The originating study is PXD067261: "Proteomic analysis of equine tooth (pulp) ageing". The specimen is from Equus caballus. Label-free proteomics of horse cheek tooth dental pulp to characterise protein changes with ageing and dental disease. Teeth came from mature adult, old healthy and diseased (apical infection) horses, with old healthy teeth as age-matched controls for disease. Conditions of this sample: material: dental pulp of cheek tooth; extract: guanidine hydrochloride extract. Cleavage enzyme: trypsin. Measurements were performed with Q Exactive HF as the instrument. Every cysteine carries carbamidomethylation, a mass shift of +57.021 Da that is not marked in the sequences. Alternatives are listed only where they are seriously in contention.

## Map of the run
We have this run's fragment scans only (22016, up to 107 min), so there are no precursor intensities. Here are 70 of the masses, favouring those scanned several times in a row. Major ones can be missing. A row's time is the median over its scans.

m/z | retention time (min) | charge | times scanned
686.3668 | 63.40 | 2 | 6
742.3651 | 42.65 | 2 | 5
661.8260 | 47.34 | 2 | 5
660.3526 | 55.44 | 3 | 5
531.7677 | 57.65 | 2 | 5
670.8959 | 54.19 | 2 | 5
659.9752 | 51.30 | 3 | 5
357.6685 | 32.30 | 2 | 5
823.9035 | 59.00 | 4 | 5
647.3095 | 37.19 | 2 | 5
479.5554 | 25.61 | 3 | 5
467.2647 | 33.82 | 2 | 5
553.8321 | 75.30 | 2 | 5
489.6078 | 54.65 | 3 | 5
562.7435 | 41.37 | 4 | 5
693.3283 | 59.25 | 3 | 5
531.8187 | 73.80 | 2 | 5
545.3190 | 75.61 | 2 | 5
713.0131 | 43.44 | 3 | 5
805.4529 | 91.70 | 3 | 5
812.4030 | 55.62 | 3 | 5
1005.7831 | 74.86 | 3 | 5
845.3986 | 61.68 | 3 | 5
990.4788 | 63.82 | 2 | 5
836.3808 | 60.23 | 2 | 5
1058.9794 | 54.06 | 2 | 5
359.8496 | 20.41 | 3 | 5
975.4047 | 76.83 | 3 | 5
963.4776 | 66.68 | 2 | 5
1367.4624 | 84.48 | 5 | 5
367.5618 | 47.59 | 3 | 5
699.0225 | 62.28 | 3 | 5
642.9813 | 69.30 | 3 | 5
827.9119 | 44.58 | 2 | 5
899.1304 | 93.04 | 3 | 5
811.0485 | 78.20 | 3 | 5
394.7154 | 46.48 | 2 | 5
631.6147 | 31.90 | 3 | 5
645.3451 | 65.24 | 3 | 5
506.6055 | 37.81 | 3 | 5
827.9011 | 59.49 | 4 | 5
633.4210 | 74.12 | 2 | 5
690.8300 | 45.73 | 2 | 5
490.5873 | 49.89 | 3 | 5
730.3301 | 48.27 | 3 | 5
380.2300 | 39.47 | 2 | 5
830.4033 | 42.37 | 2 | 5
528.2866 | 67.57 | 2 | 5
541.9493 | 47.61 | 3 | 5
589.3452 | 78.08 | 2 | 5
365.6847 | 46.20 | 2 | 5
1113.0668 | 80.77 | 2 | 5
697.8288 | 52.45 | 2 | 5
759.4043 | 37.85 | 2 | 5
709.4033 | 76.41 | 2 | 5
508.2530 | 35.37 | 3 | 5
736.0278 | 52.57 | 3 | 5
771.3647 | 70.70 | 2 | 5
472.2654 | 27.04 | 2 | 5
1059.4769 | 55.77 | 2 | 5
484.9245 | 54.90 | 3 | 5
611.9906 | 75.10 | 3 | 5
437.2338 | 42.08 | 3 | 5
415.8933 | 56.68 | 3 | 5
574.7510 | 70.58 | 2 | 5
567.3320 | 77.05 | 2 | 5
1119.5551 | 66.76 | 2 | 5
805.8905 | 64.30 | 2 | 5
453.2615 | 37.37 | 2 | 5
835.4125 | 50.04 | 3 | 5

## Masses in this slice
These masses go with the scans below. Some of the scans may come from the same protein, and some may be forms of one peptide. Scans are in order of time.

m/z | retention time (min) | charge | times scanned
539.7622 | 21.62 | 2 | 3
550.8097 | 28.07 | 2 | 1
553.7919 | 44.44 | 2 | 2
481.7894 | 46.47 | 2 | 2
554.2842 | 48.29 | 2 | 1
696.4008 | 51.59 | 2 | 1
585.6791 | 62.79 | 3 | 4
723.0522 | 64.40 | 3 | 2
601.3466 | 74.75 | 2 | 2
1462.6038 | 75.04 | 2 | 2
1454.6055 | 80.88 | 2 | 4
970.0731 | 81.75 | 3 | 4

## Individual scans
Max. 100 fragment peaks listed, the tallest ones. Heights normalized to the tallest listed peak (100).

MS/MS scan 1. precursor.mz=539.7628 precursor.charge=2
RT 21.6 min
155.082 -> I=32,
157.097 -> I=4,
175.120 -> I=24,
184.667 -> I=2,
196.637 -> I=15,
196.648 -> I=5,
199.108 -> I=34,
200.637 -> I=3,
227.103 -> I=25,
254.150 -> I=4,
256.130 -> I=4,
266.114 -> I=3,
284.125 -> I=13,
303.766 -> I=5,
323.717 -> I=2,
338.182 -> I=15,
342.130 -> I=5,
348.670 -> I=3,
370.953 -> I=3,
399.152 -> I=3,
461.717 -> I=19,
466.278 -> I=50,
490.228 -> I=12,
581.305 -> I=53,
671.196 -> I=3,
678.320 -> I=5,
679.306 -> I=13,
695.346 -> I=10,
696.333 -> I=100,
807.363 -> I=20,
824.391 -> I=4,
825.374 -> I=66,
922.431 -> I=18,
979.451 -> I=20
Peptide candidates:
1) VGPEN[+0.9840]DKYR (very strong, 99%)
Protein: Fibrinogen gamma chain (FGG, F6W2Y1)
What each peak is: 175.12: y1 | 338.18: y2 | 466.28: y3 | 581.31: y4 | 696.33: y5 | 348.67: y5++ | 825.37: y6 | 922.43: y7 | 461.72: y7++ | 979.45: y8 | 490.23: y8++ | 157.10: b2 | 254.15: b3 | 678.32: y5-H2O | 679.31: y5-NH3 | 807.36: y6-H2O | 155.08: internal GP | 199.11: internal PE-CO | 227.10: internal PE | 266.11: internal GPE-H2O | 284.13: internal GPE | 342.13: internal PEN[+0.9840] | 399.15: internal GPEN[+0.9840]

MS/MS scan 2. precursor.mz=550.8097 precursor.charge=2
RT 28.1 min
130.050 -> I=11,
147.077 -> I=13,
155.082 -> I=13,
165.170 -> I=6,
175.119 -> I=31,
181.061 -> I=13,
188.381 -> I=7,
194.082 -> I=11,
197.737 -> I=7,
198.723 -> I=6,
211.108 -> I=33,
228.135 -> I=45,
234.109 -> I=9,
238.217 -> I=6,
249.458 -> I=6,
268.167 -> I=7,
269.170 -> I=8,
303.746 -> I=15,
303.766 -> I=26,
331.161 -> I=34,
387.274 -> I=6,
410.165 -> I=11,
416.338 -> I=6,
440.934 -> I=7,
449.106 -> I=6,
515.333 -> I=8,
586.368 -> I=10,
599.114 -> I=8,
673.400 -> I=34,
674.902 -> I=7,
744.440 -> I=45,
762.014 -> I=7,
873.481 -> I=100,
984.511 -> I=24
Peptide candidates:
1) VQEASAQVLR (very strong, 99%)
Protein: Alpha-1-B glycoprotein (A1BG, F6VJR6)
What each peak is: 175.12: y1 | 387.27: y3 | 515.33: y4 | 586.37: y5 | 673.40: y6 | 744.44: y7 | 873.48: y8 | 228.14: b2 | 984.51: y9-NH3 | 211.11: b2-NH3

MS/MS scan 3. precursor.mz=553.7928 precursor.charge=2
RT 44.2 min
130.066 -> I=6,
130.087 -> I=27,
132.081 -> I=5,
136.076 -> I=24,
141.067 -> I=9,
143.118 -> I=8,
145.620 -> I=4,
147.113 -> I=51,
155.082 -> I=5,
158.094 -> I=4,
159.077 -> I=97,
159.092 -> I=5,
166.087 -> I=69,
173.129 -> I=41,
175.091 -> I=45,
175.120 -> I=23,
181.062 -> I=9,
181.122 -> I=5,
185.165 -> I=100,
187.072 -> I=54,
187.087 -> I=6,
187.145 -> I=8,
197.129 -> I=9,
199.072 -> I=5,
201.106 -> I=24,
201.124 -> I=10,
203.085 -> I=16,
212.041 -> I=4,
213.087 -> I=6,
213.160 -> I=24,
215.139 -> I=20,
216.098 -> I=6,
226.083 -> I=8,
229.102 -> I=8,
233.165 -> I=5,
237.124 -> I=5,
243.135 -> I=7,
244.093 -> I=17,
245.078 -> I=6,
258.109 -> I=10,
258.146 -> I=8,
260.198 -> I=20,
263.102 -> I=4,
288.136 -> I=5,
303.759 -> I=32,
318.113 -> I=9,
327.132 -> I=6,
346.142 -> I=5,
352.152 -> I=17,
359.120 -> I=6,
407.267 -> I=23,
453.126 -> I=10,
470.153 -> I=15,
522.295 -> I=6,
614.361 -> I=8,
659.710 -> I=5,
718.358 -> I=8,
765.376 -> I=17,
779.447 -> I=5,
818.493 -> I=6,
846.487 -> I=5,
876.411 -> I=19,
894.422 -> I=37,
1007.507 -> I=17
Peptide candidates:
1) VLENEDFLK (very strong, 99%)
Protein: Peptidyl arginine deiminase 4 (PADI4, A0A5F5PY95)
What each peak is: 147.11: y1 | 260.20: y2 | 407.27: y3 | 522.30: y4 | 765.38: y6 | 894.42: y7 | 1007.51: y8 | 213.16: b2 | 130.09: y1-NH3 | 876.41: y7-H2O | 185.17: a2 | 359.12: internal NED

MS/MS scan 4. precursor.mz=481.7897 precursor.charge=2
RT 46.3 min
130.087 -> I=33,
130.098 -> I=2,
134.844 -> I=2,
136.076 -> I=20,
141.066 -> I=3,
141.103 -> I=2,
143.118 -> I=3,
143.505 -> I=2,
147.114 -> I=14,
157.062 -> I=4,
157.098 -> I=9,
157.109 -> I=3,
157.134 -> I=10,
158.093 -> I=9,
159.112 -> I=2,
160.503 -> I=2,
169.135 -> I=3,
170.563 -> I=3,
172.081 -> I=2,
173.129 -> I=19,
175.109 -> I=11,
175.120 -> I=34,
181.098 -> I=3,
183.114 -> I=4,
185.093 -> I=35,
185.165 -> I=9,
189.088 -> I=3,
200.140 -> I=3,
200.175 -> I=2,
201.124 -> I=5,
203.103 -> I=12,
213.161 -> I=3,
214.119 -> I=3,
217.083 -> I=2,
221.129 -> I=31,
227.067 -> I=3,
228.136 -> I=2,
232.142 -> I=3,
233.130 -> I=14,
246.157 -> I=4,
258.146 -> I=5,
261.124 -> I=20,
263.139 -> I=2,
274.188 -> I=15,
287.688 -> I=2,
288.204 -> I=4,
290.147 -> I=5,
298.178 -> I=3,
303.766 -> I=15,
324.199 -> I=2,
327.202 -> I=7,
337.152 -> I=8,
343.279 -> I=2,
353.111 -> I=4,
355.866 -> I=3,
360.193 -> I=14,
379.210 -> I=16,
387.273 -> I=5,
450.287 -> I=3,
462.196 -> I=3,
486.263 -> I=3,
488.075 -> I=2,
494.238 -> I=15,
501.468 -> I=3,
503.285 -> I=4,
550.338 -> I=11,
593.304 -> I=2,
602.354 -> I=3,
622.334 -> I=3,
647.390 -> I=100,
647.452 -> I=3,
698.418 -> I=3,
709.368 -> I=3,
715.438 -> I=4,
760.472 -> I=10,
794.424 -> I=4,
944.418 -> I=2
Peptide candidates:
1) TTIPYVLR (very strong, 99%)
Protein: Fibrinogen gamma chain (FGG, F6W2Y1)
What each peak is: 175.12: y1 | 288.20: y2 | 387.27: y3 | 550.34: y4 | 647.39: y5 | 324.20: y5++ | 760.47: y6 | 203.10: b2 | 157.11: y1-H2O | 158.09: y1-NH3 | 185.09: b2-H2O | 298.18: b3-H2O | 175.11: a2 | 360.19: internal PYV | 136.08: immonium Y

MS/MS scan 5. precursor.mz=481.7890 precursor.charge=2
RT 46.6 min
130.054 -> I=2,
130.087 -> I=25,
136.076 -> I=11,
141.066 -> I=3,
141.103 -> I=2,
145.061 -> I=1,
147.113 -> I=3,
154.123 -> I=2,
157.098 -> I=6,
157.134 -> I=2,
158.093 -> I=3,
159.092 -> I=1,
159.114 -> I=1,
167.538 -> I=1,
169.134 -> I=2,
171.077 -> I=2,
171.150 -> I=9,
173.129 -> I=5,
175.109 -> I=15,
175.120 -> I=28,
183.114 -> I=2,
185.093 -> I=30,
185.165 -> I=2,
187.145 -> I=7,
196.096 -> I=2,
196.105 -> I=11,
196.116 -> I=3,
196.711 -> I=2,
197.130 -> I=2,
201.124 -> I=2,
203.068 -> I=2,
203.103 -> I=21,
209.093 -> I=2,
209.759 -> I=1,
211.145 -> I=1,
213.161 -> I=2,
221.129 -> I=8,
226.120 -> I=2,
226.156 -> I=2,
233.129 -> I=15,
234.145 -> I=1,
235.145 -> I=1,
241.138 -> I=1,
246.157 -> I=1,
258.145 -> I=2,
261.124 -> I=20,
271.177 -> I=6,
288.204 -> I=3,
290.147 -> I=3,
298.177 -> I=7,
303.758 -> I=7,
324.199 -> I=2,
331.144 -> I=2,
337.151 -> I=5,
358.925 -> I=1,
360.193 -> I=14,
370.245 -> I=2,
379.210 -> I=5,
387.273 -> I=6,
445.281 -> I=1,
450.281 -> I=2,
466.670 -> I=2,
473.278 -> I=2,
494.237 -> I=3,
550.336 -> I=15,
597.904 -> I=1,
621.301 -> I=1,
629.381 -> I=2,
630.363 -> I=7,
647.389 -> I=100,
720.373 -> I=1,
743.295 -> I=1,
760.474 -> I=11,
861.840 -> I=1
The same precursor as scan 4 and at about the same time. Shared peaks include scan 4's b2, y1, y2, y3, y4, y5, y5++ and y6.
Peptide candidates:
1) TTIPYVLR (very strong, 99%)
Protein: Fibrinogen gamma chain (FGG, F6W2Y1)
What each peak is: 175.12: y1 | 288.20: y2 | 387.27: y3 | 550.34: y4 | 647.39: y5 | 324.20: y5++ | 760.47: y6 | 203.10: b2 | 158.09: y1-NH3 | 271.18: y2-NH3 | 370.25: y3-NH3 | 630.36: y5-NH3 | 185.09: b2-H2O | 298.18: b3-H2O | 175.11: a2 | 473.28: p-NH3++ | 185.17: internal VL-CO | 211.15: internal IP | 213.16: internal VL | 233.13: internal PY-CO | 261.12: internal PY | 360.19: internal PYV | 136.08: immonium Y

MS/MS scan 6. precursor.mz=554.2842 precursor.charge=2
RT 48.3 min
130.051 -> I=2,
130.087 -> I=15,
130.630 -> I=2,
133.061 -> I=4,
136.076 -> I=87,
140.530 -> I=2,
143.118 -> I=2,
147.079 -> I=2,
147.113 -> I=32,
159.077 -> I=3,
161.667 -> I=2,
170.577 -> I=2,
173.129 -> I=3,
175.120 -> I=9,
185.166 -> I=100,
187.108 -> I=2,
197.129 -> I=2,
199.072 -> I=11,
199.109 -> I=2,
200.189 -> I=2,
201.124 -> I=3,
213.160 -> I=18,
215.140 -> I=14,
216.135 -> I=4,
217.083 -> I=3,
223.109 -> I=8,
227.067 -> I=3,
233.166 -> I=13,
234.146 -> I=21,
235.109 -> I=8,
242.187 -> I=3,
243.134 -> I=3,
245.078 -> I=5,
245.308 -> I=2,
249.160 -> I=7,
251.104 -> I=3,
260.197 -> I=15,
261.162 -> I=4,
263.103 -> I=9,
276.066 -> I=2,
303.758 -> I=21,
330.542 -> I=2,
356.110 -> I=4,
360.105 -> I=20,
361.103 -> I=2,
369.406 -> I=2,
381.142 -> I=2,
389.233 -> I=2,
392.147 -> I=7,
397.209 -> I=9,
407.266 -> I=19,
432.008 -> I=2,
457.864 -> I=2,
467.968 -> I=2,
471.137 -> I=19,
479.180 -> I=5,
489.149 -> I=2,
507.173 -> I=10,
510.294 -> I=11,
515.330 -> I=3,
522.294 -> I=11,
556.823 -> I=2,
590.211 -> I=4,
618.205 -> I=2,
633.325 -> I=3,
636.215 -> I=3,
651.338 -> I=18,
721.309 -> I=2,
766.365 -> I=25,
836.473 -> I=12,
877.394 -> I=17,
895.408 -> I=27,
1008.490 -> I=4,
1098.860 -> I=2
Against scan 3, the neutral mass is about 0.98 Da heavier. Recurring here: that scan's b2, y1, y2, y3 and y4. Shifted by that mass: that scan's y6 to 766.37, y7 to 895.41, y8 to 1008.49.
Peptide candidates:
1) VLEN[+0.9840]EDFLK (very strong, 99%)
Protein: Peptidyl arginine deiminase 4 (PADI4, A0A5F5PY95)
What each peak is: 147.11: y1 | 260.20: y2 | 407.27: y3 | 522.29: y4 | 651.34: y5 | 766.37: y6 | 895.41: y7 | 1008.49: y8 | 213.16: b2 | 130.09: y1-NH3 | 242.19: y2-H2O | 633.33: y5-H2O | 877.39: y7-H2O | 185.17: a2 | 215.14: internal LE-CO | 217.08: internal EN[+0.9840]-CO | 227.07: internal EN[+0.9840]-H2O | 233.17: internal FL-CO | 235.11: internal DF-CO | 243.13: internal LE | 245.08: internal EN[+0.9840] | 261.16: internal FL | 263.10: internal DF | 360.11: internal N[+0.9840]ED | 392.15: internal EDF | 489.15: internal EN[+0.9840]ED | 507.17: internal N[+0.9840]EDF

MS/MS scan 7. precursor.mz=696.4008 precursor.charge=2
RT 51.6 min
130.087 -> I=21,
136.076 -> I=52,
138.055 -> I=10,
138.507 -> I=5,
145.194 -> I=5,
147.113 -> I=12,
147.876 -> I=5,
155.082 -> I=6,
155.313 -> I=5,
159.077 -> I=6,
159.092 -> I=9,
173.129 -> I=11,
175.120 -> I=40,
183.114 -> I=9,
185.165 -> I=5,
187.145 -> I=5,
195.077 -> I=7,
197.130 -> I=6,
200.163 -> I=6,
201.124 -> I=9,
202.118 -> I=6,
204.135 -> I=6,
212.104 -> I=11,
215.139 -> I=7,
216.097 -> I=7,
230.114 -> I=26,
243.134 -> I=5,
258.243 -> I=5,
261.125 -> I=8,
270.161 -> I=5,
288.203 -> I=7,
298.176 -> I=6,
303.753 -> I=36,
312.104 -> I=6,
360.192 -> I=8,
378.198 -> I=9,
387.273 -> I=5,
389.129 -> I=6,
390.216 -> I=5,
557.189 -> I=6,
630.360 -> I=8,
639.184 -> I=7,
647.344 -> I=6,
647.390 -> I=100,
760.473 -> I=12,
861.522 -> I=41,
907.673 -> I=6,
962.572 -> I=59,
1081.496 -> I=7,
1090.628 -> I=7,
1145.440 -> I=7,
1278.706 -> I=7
Against scan 4, the neutral mass is about 429.22 Da heavier. Shared peaks include scan 4's y1, y2, y3, y5 and y6.
Peptide candidates:
1) ISTQTTIPYVLR (very strong, 99%)
Protein: Fibrinogen gamma chain (FGG, F6W2Y1)
What each peak is: 175.12: y1 | 288.20: y2 | 387.27: y3 | 647.39: y5 | 760.47: y6 | 861.52: y7 | 962.57: y8 | 1090.63: y9 | 1278.71: y11 | 201.12: b2 | 630.36: y5-NH3 | 183.11: b2-H2O | 173.13: a2 | 187.15: internal TI-CO | 197.13: internal TI-H2O | 202.12: internal TQ-CO | 212.10: internal TQ-H2O | 215.14: internal TI | 230.11: internal TQ | 261.13: internal PY | 360.19: internal PYV | 136.08: immonium Y

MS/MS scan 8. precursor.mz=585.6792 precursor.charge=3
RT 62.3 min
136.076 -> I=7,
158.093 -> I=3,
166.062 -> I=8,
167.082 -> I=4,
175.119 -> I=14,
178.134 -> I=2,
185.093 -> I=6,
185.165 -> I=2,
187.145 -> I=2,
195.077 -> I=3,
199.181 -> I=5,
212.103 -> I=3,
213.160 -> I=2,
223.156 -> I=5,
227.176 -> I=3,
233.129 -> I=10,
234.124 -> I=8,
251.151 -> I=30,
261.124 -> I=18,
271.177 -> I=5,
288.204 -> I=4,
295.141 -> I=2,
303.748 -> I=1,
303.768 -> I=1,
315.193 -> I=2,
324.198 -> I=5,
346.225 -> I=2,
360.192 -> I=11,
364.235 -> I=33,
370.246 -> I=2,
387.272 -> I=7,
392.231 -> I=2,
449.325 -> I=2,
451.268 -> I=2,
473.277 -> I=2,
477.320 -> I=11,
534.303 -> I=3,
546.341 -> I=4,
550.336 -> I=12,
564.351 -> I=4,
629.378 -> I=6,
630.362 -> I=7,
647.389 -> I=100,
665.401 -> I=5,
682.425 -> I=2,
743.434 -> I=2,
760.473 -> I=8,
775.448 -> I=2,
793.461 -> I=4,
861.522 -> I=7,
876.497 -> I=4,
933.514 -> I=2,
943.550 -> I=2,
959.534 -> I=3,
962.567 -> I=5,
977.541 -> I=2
Relative to scan 7, the neutral mass is about 363.23 Da heavier. Shared peaks include that scan's y1, y2, y3, y5, y6, y7 and y8. Moved by the same mass: that scan's b2 to 564.35 (b5 here).
Peptide candidates:
1) IHLISTQTTIPYVLR (very strong, 99%)
Protein: Fibrinogen gamma chain (FGG, F6W2Y1)
What each peak is: 175.12: y1 | 288.20: y2 | 387.27: y3 | 550.34: y4 | 647.39: y5 | 324.20: y5++ | 760.47: y6 | 861.52: y7 | 962.57: y8 | 251.15: b2 | 364.24: b3 | 477.32: b4 | 564.35: b5 | 665.40: b6 | 793.46: b7 | 158.09: y1-NH3 | 271.18: y2-NH3 | 370.25: y3-NH3 | 630.36: y5-NH3 | 473.28: y8-NH3++ | 346.23: b3-H2O | 546.34: b5-H2O | 775.45: b7-H2O | 876.50: b8-H2O | 977.54: b9-H2O | 223.16: a2 | 449.33: a4 | 185.17: internal VL-CO | 199.18: internal LI-CO | 213.16: internal VL | 227.18: internal LI | 233.13: internal PY-CO | 261.12: internal PY | 360.19: internal PYV | 451.27: internal HLIS | 136.08: immonium Y

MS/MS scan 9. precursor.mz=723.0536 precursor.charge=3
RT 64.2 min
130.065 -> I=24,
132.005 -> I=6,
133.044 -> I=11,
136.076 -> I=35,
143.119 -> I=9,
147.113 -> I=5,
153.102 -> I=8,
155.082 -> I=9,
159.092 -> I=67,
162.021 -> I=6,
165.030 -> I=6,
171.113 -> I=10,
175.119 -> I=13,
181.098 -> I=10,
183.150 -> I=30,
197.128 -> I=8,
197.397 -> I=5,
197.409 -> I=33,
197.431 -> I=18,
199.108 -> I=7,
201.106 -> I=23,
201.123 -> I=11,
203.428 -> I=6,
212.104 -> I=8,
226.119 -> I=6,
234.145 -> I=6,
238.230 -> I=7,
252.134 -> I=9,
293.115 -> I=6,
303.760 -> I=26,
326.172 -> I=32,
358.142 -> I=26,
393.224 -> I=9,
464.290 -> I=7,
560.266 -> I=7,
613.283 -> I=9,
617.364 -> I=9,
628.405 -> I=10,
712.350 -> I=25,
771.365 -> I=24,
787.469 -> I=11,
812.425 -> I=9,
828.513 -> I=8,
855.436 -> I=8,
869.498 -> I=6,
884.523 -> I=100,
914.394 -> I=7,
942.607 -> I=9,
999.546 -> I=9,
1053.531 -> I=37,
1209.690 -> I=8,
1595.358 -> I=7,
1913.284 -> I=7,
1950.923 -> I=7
Peptide candidates:
1) KN[+0.9840]ATGSPNWPLDPGLEVTLR isolated at M+1 (weak, 55%)
2) KNATGSPNWPLDPGLEVTLR isolated at M+2 (very weak, 20%)
3) KNATGSPN[+0.9840]WPLDPGLEVTLR isolated at M+1 (very weak, 15%)
The extra dalton could be deamidation or an isotope peak.
Protein: Peptidyl arginine deiminase 4 (PADI4, A0A5F5PY95)
What each peak is (top candidate): 175.12: y1 | 617.36: y5 | 787.47: y7 | 884.52: y8 | 999.55: y9 | 1209.69: y11 | 560.27: b6 | 771.37: b8 | 226.12: b2-H2O | 326.17: internal PLD | 159.09: immonium W

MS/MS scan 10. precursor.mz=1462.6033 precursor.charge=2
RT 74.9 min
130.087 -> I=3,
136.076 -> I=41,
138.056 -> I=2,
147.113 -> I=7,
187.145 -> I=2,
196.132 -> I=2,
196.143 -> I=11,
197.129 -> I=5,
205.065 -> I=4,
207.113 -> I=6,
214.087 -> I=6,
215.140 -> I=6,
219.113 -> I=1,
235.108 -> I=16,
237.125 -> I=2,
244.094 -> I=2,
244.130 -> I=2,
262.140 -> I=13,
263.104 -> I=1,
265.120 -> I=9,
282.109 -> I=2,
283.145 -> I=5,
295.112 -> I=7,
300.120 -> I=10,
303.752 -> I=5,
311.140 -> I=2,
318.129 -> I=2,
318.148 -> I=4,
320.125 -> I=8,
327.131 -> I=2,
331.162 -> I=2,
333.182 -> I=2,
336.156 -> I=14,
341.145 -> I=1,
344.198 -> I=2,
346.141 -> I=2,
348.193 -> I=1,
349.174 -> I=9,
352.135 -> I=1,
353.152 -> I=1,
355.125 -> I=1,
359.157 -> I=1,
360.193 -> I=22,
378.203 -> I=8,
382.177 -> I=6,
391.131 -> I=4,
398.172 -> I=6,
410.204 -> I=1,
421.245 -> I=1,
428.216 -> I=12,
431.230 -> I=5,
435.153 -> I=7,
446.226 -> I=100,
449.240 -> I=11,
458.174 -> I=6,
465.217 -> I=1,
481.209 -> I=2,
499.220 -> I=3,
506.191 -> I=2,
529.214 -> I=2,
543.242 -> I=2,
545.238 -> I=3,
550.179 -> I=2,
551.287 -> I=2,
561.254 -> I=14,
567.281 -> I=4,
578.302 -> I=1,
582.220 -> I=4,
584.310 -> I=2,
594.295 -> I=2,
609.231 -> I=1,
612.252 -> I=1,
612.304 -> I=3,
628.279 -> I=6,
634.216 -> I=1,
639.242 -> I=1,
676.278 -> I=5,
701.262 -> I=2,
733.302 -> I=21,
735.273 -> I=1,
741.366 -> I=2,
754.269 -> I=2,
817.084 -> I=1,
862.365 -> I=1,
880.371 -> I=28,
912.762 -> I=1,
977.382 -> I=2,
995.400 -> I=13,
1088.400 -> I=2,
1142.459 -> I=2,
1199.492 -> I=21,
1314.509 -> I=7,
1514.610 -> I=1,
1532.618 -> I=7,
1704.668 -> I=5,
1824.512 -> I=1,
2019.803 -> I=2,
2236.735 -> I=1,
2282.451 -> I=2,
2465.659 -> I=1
Peptide candidates:
1) LTYAYFM[+15.9949]GGEAGDAFDGFDFGDDPSDK (very strong, 99%)
Protein: Fibrinogen gamma chain (FGG, F6W2Y1)
What each peak is: 147.11: y1 | 262.14: y2 | 349.17: y3 | 446.23: y4 | 561.25: y5 | 676.28: y6 | 733.30: y7 | 880.37: y8 | 995.40: y9 | 1142.46: y10 | 1199.49: y11 | 1314.51: y12 | 1532.62: y14 | 1704.67: y16 | 215.14: b2 | 378.20: b3 | 449.24: b4 | 612.30: b5 | 130.09: y1-NH3 | 244.13: y2-H2O | 331.16: y3-H2O | 428.22: y4-H2O | 543.24: y5-H2O | 862.37: y8-H2O | 977.38: y9-H2O | 1514.61: y14-H2O | 197.13: b2-H2O | 360.19: b3-H2O | 431.23: b4-H2O | 594.30: b5-H2O | 741.37: b6-H2O | 187.15: a2 | 421.25: a4 | 584.31: a5 | 205.07: internal M[+15.9949]G | 207.11: internal YA-CO | 219.11: internal AF | 235.11: internal YA | 237.13: internal TY-CO | 244.09: internal GGE | 263.10: internal FD | 265.12: internal TY | 282.11: internal DPS-H2O | 283.15: internal YF-CO | 295.11: internal FM[+15.9949] | 300.12: internal DPS | 311.14: internal YF | 318.15: internal TYA-H2O | 320.13: internal FDG | 336.16: internal TYA | 352.14: internal FM[+15.9949]G | 382.18: internal AYF | 391.13: internal M[+15.9949]GGE | 398.17: internal YAY | 435.15: internal DGFD | 458.17: internal YFM[+15.9949] | 499.22: internal TYAY | 529.21: internal AYFM[+15.9949] | 545.24: internal YAYF | 136.08: immonium Y

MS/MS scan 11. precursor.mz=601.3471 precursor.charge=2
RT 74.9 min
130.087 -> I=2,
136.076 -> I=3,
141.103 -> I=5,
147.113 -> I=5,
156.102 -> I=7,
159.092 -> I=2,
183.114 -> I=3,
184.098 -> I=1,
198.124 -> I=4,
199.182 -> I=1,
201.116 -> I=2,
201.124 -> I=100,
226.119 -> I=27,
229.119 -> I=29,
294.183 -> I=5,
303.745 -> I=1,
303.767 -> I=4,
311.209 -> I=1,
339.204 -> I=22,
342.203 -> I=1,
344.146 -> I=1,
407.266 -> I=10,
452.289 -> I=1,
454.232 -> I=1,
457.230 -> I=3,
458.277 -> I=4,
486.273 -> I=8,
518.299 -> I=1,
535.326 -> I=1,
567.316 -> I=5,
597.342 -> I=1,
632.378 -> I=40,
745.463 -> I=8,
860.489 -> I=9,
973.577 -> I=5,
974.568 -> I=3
Peptide candidates:
1) DIIDIPQLFK (very strong, 99%)
Protein: Peptidyl arginine deiminase 4 (PADI4, A0A5F5PY95)
What each peak is: 147.11: y1 | 294.18: y2 | 407.27: y3 | 535.33: y4 | 632.38: y5 | 745.46: y6 | 860.49: y7 | 973.58: y8 | 229.12: b2 | 342.20: b3 | 457.23: b4 | 130.09: y1-NH3 | 518.30: y4-NH3 | 201.12: a2 | 198.12: internal PQ-CO | 226.12: internal PQ | 339.20: internal IPQ | 452.29: internal IPQL | 454.23: internal DIPQ | 486.27: internal PQLF

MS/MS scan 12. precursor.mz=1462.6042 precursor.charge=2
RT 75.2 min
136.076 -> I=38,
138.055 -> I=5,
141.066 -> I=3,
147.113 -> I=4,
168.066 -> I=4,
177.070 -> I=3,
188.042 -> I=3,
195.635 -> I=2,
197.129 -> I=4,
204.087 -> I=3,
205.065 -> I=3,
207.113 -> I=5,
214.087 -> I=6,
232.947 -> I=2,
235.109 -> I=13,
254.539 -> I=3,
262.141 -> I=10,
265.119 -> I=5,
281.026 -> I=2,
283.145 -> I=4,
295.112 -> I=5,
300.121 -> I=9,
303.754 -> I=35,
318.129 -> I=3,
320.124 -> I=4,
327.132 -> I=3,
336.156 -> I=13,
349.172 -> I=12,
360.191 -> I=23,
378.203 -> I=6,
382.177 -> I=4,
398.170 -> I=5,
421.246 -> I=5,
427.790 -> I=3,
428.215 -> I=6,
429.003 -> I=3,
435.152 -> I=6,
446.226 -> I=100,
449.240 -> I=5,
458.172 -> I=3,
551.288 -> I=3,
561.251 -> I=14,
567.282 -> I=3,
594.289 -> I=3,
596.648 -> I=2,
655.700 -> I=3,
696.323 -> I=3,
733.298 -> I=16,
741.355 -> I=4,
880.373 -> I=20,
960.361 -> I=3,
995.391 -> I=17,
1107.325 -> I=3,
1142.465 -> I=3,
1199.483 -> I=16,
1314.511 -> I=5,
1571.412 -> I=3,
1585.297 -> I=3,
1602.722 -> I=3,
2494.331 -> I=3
The same precursor as scan 10 and at about the same time. Shared peaks include scan 10's y4, y5, y7, y8, y9, y10, y11 and y12.
Peptide candidates:
1) LTYAYFM[+15.9949]GGEAGDAFDGFDFGDDPSDK (very strong, 99%)
Protein: Fibrinogen gamma chain (FGG, F6W2Y1)
What each peak is: 147.11: y1 | 262.14: y2 | 349.17: y3 | 446.23: y4 | 561.25: y5 | 733.30: y7 | 880.37: y8 | 995.39: y9 | 1142.47: y10 | 1199.48: y11 | 1314.51: y12 | 378.20: b3 | 449.24: b4 | 428.22: y4-H2O | 197.13: b2-H2O | 360.19: b3-H2O | 594.29: b5-H2O | 741.36: b6-H2O | 421.25: a4 | 177.07: internal M[+15.9949]G-CO | 205.07: internal M[+15.9949]G | 207.11: internal YA-CO | 235.11: internal YA | 265.12: internal TY | 295.11: internal FM[+15.9949] | 300.12: internal DPS | 320.12: internal FDG | 336.16: internal TYA | 382.18: internal AYF | 398.17: internal YAY | 435.15: internal DGFD | 458.17: internal YFM[+15.9949] | 136.08: immonium Y

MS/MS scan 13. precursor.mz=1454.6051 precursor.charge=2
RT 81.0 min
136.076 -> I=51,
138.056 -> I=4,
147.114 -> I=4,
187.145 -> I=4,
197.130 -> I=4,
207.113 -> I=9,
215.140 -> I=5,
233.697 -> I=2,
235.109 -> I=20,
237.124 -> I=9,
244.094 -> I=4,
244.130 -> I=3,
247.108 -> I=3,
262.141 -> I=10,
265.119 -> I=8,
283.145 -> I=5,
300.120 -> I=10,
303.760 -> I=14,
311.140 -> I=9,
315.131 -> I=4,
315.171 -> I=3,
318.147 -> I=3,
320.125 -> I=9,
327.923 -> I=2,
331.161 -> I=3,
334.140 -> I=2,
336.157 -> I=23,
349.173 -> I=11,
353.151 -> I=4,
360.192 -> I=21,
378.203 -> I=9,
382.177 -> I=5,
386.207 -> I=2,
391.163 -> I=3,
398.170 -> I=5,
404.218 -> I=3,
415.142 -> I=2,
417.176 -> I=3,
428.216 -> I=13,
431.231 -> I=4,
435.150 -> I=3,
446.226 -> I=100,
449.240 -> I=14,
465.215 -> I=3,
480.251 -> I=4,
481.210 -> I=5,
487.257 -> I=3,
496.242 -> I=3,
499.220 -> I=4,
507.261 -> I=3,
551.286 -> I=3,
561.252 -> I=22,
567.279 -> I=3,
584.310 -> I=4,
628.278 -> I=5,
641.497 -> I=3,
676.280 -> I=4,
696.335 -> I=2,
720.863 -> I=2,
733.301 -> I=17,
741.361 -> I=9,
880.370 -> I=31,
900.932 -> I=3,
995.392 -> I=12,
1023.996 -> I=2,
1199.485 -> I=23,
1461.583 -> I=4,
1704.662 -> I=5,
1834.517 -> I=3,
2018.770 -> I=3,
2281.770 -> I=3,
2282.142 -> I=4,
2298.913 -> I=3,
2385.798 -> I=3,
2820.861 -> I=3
Against scan 10, the neutral mass is about 16.00 Da lighter. Recurring here: that scan's y4, y5, y6, y7, y8, y9, y11 and y16.
Peptide candidates:
1) LTYAYFMGGEAGDAFDGFDFGDDPSDK (very strong, 99%)
Protein: Fibrinogen gamma chain (FGG, F6W2Y1)
What each peak is: 147.11: y1 | 262.14: y2 | 349.17: y3 | 446.23: y4 | 561.25: y5 | 676.28: y6 | 733.30: y7 | 880.37: y8 | 995.39: y9 | 1199.49: y11 | 1461.58: y13 | 1704.66: y16 | 2018.77: y20 | 215.14: b2 | 378.20: b3 | 449.24: b4 | 244.13: y2-H2O | 331.16: y3-H2O | 428.22: y4-H2O | 197.13: b2-H2O | 360.19: b3-H2O | 431.23: b4-H2O | 741.36: b6-H2O | 187.15: a2 | 207.11: internal YA-CO | 235.11: internal YA | 237.12: internal TY-CO | 244.09: internal GGE | 247.11: internal TY-H2O | 265.12: internal TY | 283.15: internal YF-CO | 300.12: internal DPS | 311.14: internal YF | 315.13: internal GGEA | 318.15: internal TYA-H2O | 320.13: internal FDG | 334.14: internal DAF | 336.16: internal TYA | 382.18: internal AYF | 391.16: internal GDAF | 398.17: internal YAY | 435.15: internal DGFD | 499.22: internal TYAY | 136.08: immonium Y

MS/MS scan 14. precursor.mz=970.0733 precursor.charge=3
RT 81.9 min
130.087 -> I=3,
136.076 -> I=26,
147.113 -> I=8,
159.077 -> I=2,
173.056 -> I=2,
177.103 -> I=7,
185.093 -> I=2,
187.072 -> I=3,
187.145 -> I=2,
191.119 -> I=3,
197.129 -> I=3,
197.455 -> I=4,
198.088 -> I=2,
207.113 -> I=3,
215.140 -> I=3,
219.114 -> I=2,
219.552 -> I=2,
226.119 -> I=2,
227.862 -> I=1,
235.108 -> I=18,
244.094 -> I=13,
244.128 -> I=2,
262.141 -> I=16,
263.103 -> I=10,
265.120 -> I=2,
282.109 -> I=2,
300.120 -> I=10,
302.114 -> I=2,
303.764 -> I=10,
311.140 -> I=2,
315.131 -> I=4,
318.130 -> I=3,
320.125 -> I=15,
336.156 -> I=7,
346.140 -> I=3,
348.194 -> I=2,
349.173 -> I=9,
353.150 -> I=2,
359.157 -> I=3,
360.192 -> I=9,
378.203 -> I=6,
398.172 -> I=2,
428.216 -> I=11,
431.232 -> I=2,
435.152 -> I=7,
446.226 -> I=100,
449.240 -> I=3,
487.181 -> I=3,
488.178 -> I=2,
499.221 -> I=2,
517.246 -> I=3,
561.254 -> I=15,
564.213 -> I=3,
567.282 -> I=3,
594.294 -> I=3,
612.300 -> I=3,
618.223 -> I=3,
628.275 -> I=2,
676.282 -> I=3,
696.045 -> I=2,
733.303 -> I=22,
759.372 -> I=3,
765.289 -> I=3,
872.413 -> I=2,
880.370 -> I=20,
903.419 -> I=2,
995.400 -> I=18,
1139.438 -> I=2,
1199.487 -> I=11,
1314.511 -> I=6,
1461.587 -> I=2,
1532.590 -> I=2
Same neutral mass as scan 13, in a different charge state. The peaks in common include that scan's y4, y5, y6, y7, y8, y9, y11 and y13.
Peptide candidates:
1) LTYAYFMGGEAGDAFDGFDFGDDPSDK (very strong, 99%)
Protein: Fibrinogen gamma chain (FGG, F6W2Y1)
What each peak is: 147.11: y1 | 262.14: y2 | 349.17: y3 | 446.23: y4 | 561.25: y5 | 676.28: y6 | 733.30: y7 | 880.37: y8 | 995.40: y9 | 1199.49: y11 | 1314.51: y12 | 1461.59: y13 | 215.14: b2 | 378.20: b3 | 449.24: b4 | 612.30: b5 | 759.37: b6 | 130.09: y1-NH3 | 244.13: y2-H2O | 428.22: y4-H2O | 197.13: b2-H2O | 360.19: b3-H2O | 431.23: b4-H2O | 594.29: b5-H2O | 187.15: a2 | 159.08: internal GE-CO | 173.06: internal GD | 185.09: internal PS | 187.07: internal GE | 191.12: internal AF-CO | 207.11: internal YA-CO | 219.11: internal AF | 235.11: internal YA | 244.09: internal GGE | 263.10: internal FD | 265.12: internal TY | 282.11: internal DPS-H2O | 300.12: internal DPS | 311.14: internal YF | 315.13: internal GGEA | 320.13: internal FDG | 336.16: internal TYA | 398.17: internal YAY | 435.15: internal DGFD | 499.22: internal TYAY | 136.08: immonium Y

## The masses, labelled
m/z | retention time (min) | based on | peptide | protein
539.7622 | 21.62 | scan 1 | VGPEN[+0.9840]DKYR | FGG
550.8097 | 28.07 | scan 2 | VQEASAQVLR | A1BG
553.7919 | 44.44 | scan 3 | VLENEDFLK | PADI4
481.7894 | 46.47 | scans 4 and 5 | TTIPYVLR | FGG
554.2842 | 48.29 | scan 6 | VLEN[+0.9840]EDFLK | PADI4
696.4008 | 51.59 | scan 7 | ISTQTTIPYVLR | FGG
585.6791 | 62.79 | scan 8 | IHLISTQTTIPYVLR | FGG
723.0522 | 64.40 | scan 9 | KN[+0.9840]ATGSPNWPLDPGLEVTLR isolated at M+1 (uncertain) | PADI4
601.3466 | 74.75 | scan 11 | DIIDIPQLFK | PADI4
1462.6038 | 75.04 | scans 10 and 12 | LTYAYFM[+15.9949]GGEAGDAFDGFDFGDDPSDK | FGG
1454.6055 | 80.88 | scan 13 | LTYAYFMGGEAGDAFDGFDFGDDPSDK | FGG
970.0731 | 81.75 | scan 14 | LTYAYFMGGEAGDAFDGFDFGDDPSDK | FGG

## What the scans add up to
- Scans 1, 4, 5, 7, 8, 10, 12, 13 and 14: 5 peptides of Fibrinogen gamma chain (FGG, F6W2Y1). These scans cover residues 266-280 and 300-335 of its 444 residues.
- Scans 3, 6, 9 and 11: 3 peptides of Peptidyl arginine deiminase 4 (PADI4, A0A5F5PY95). These scans cover residues 60-79, 313-321 and 562-571 of its 768 residues.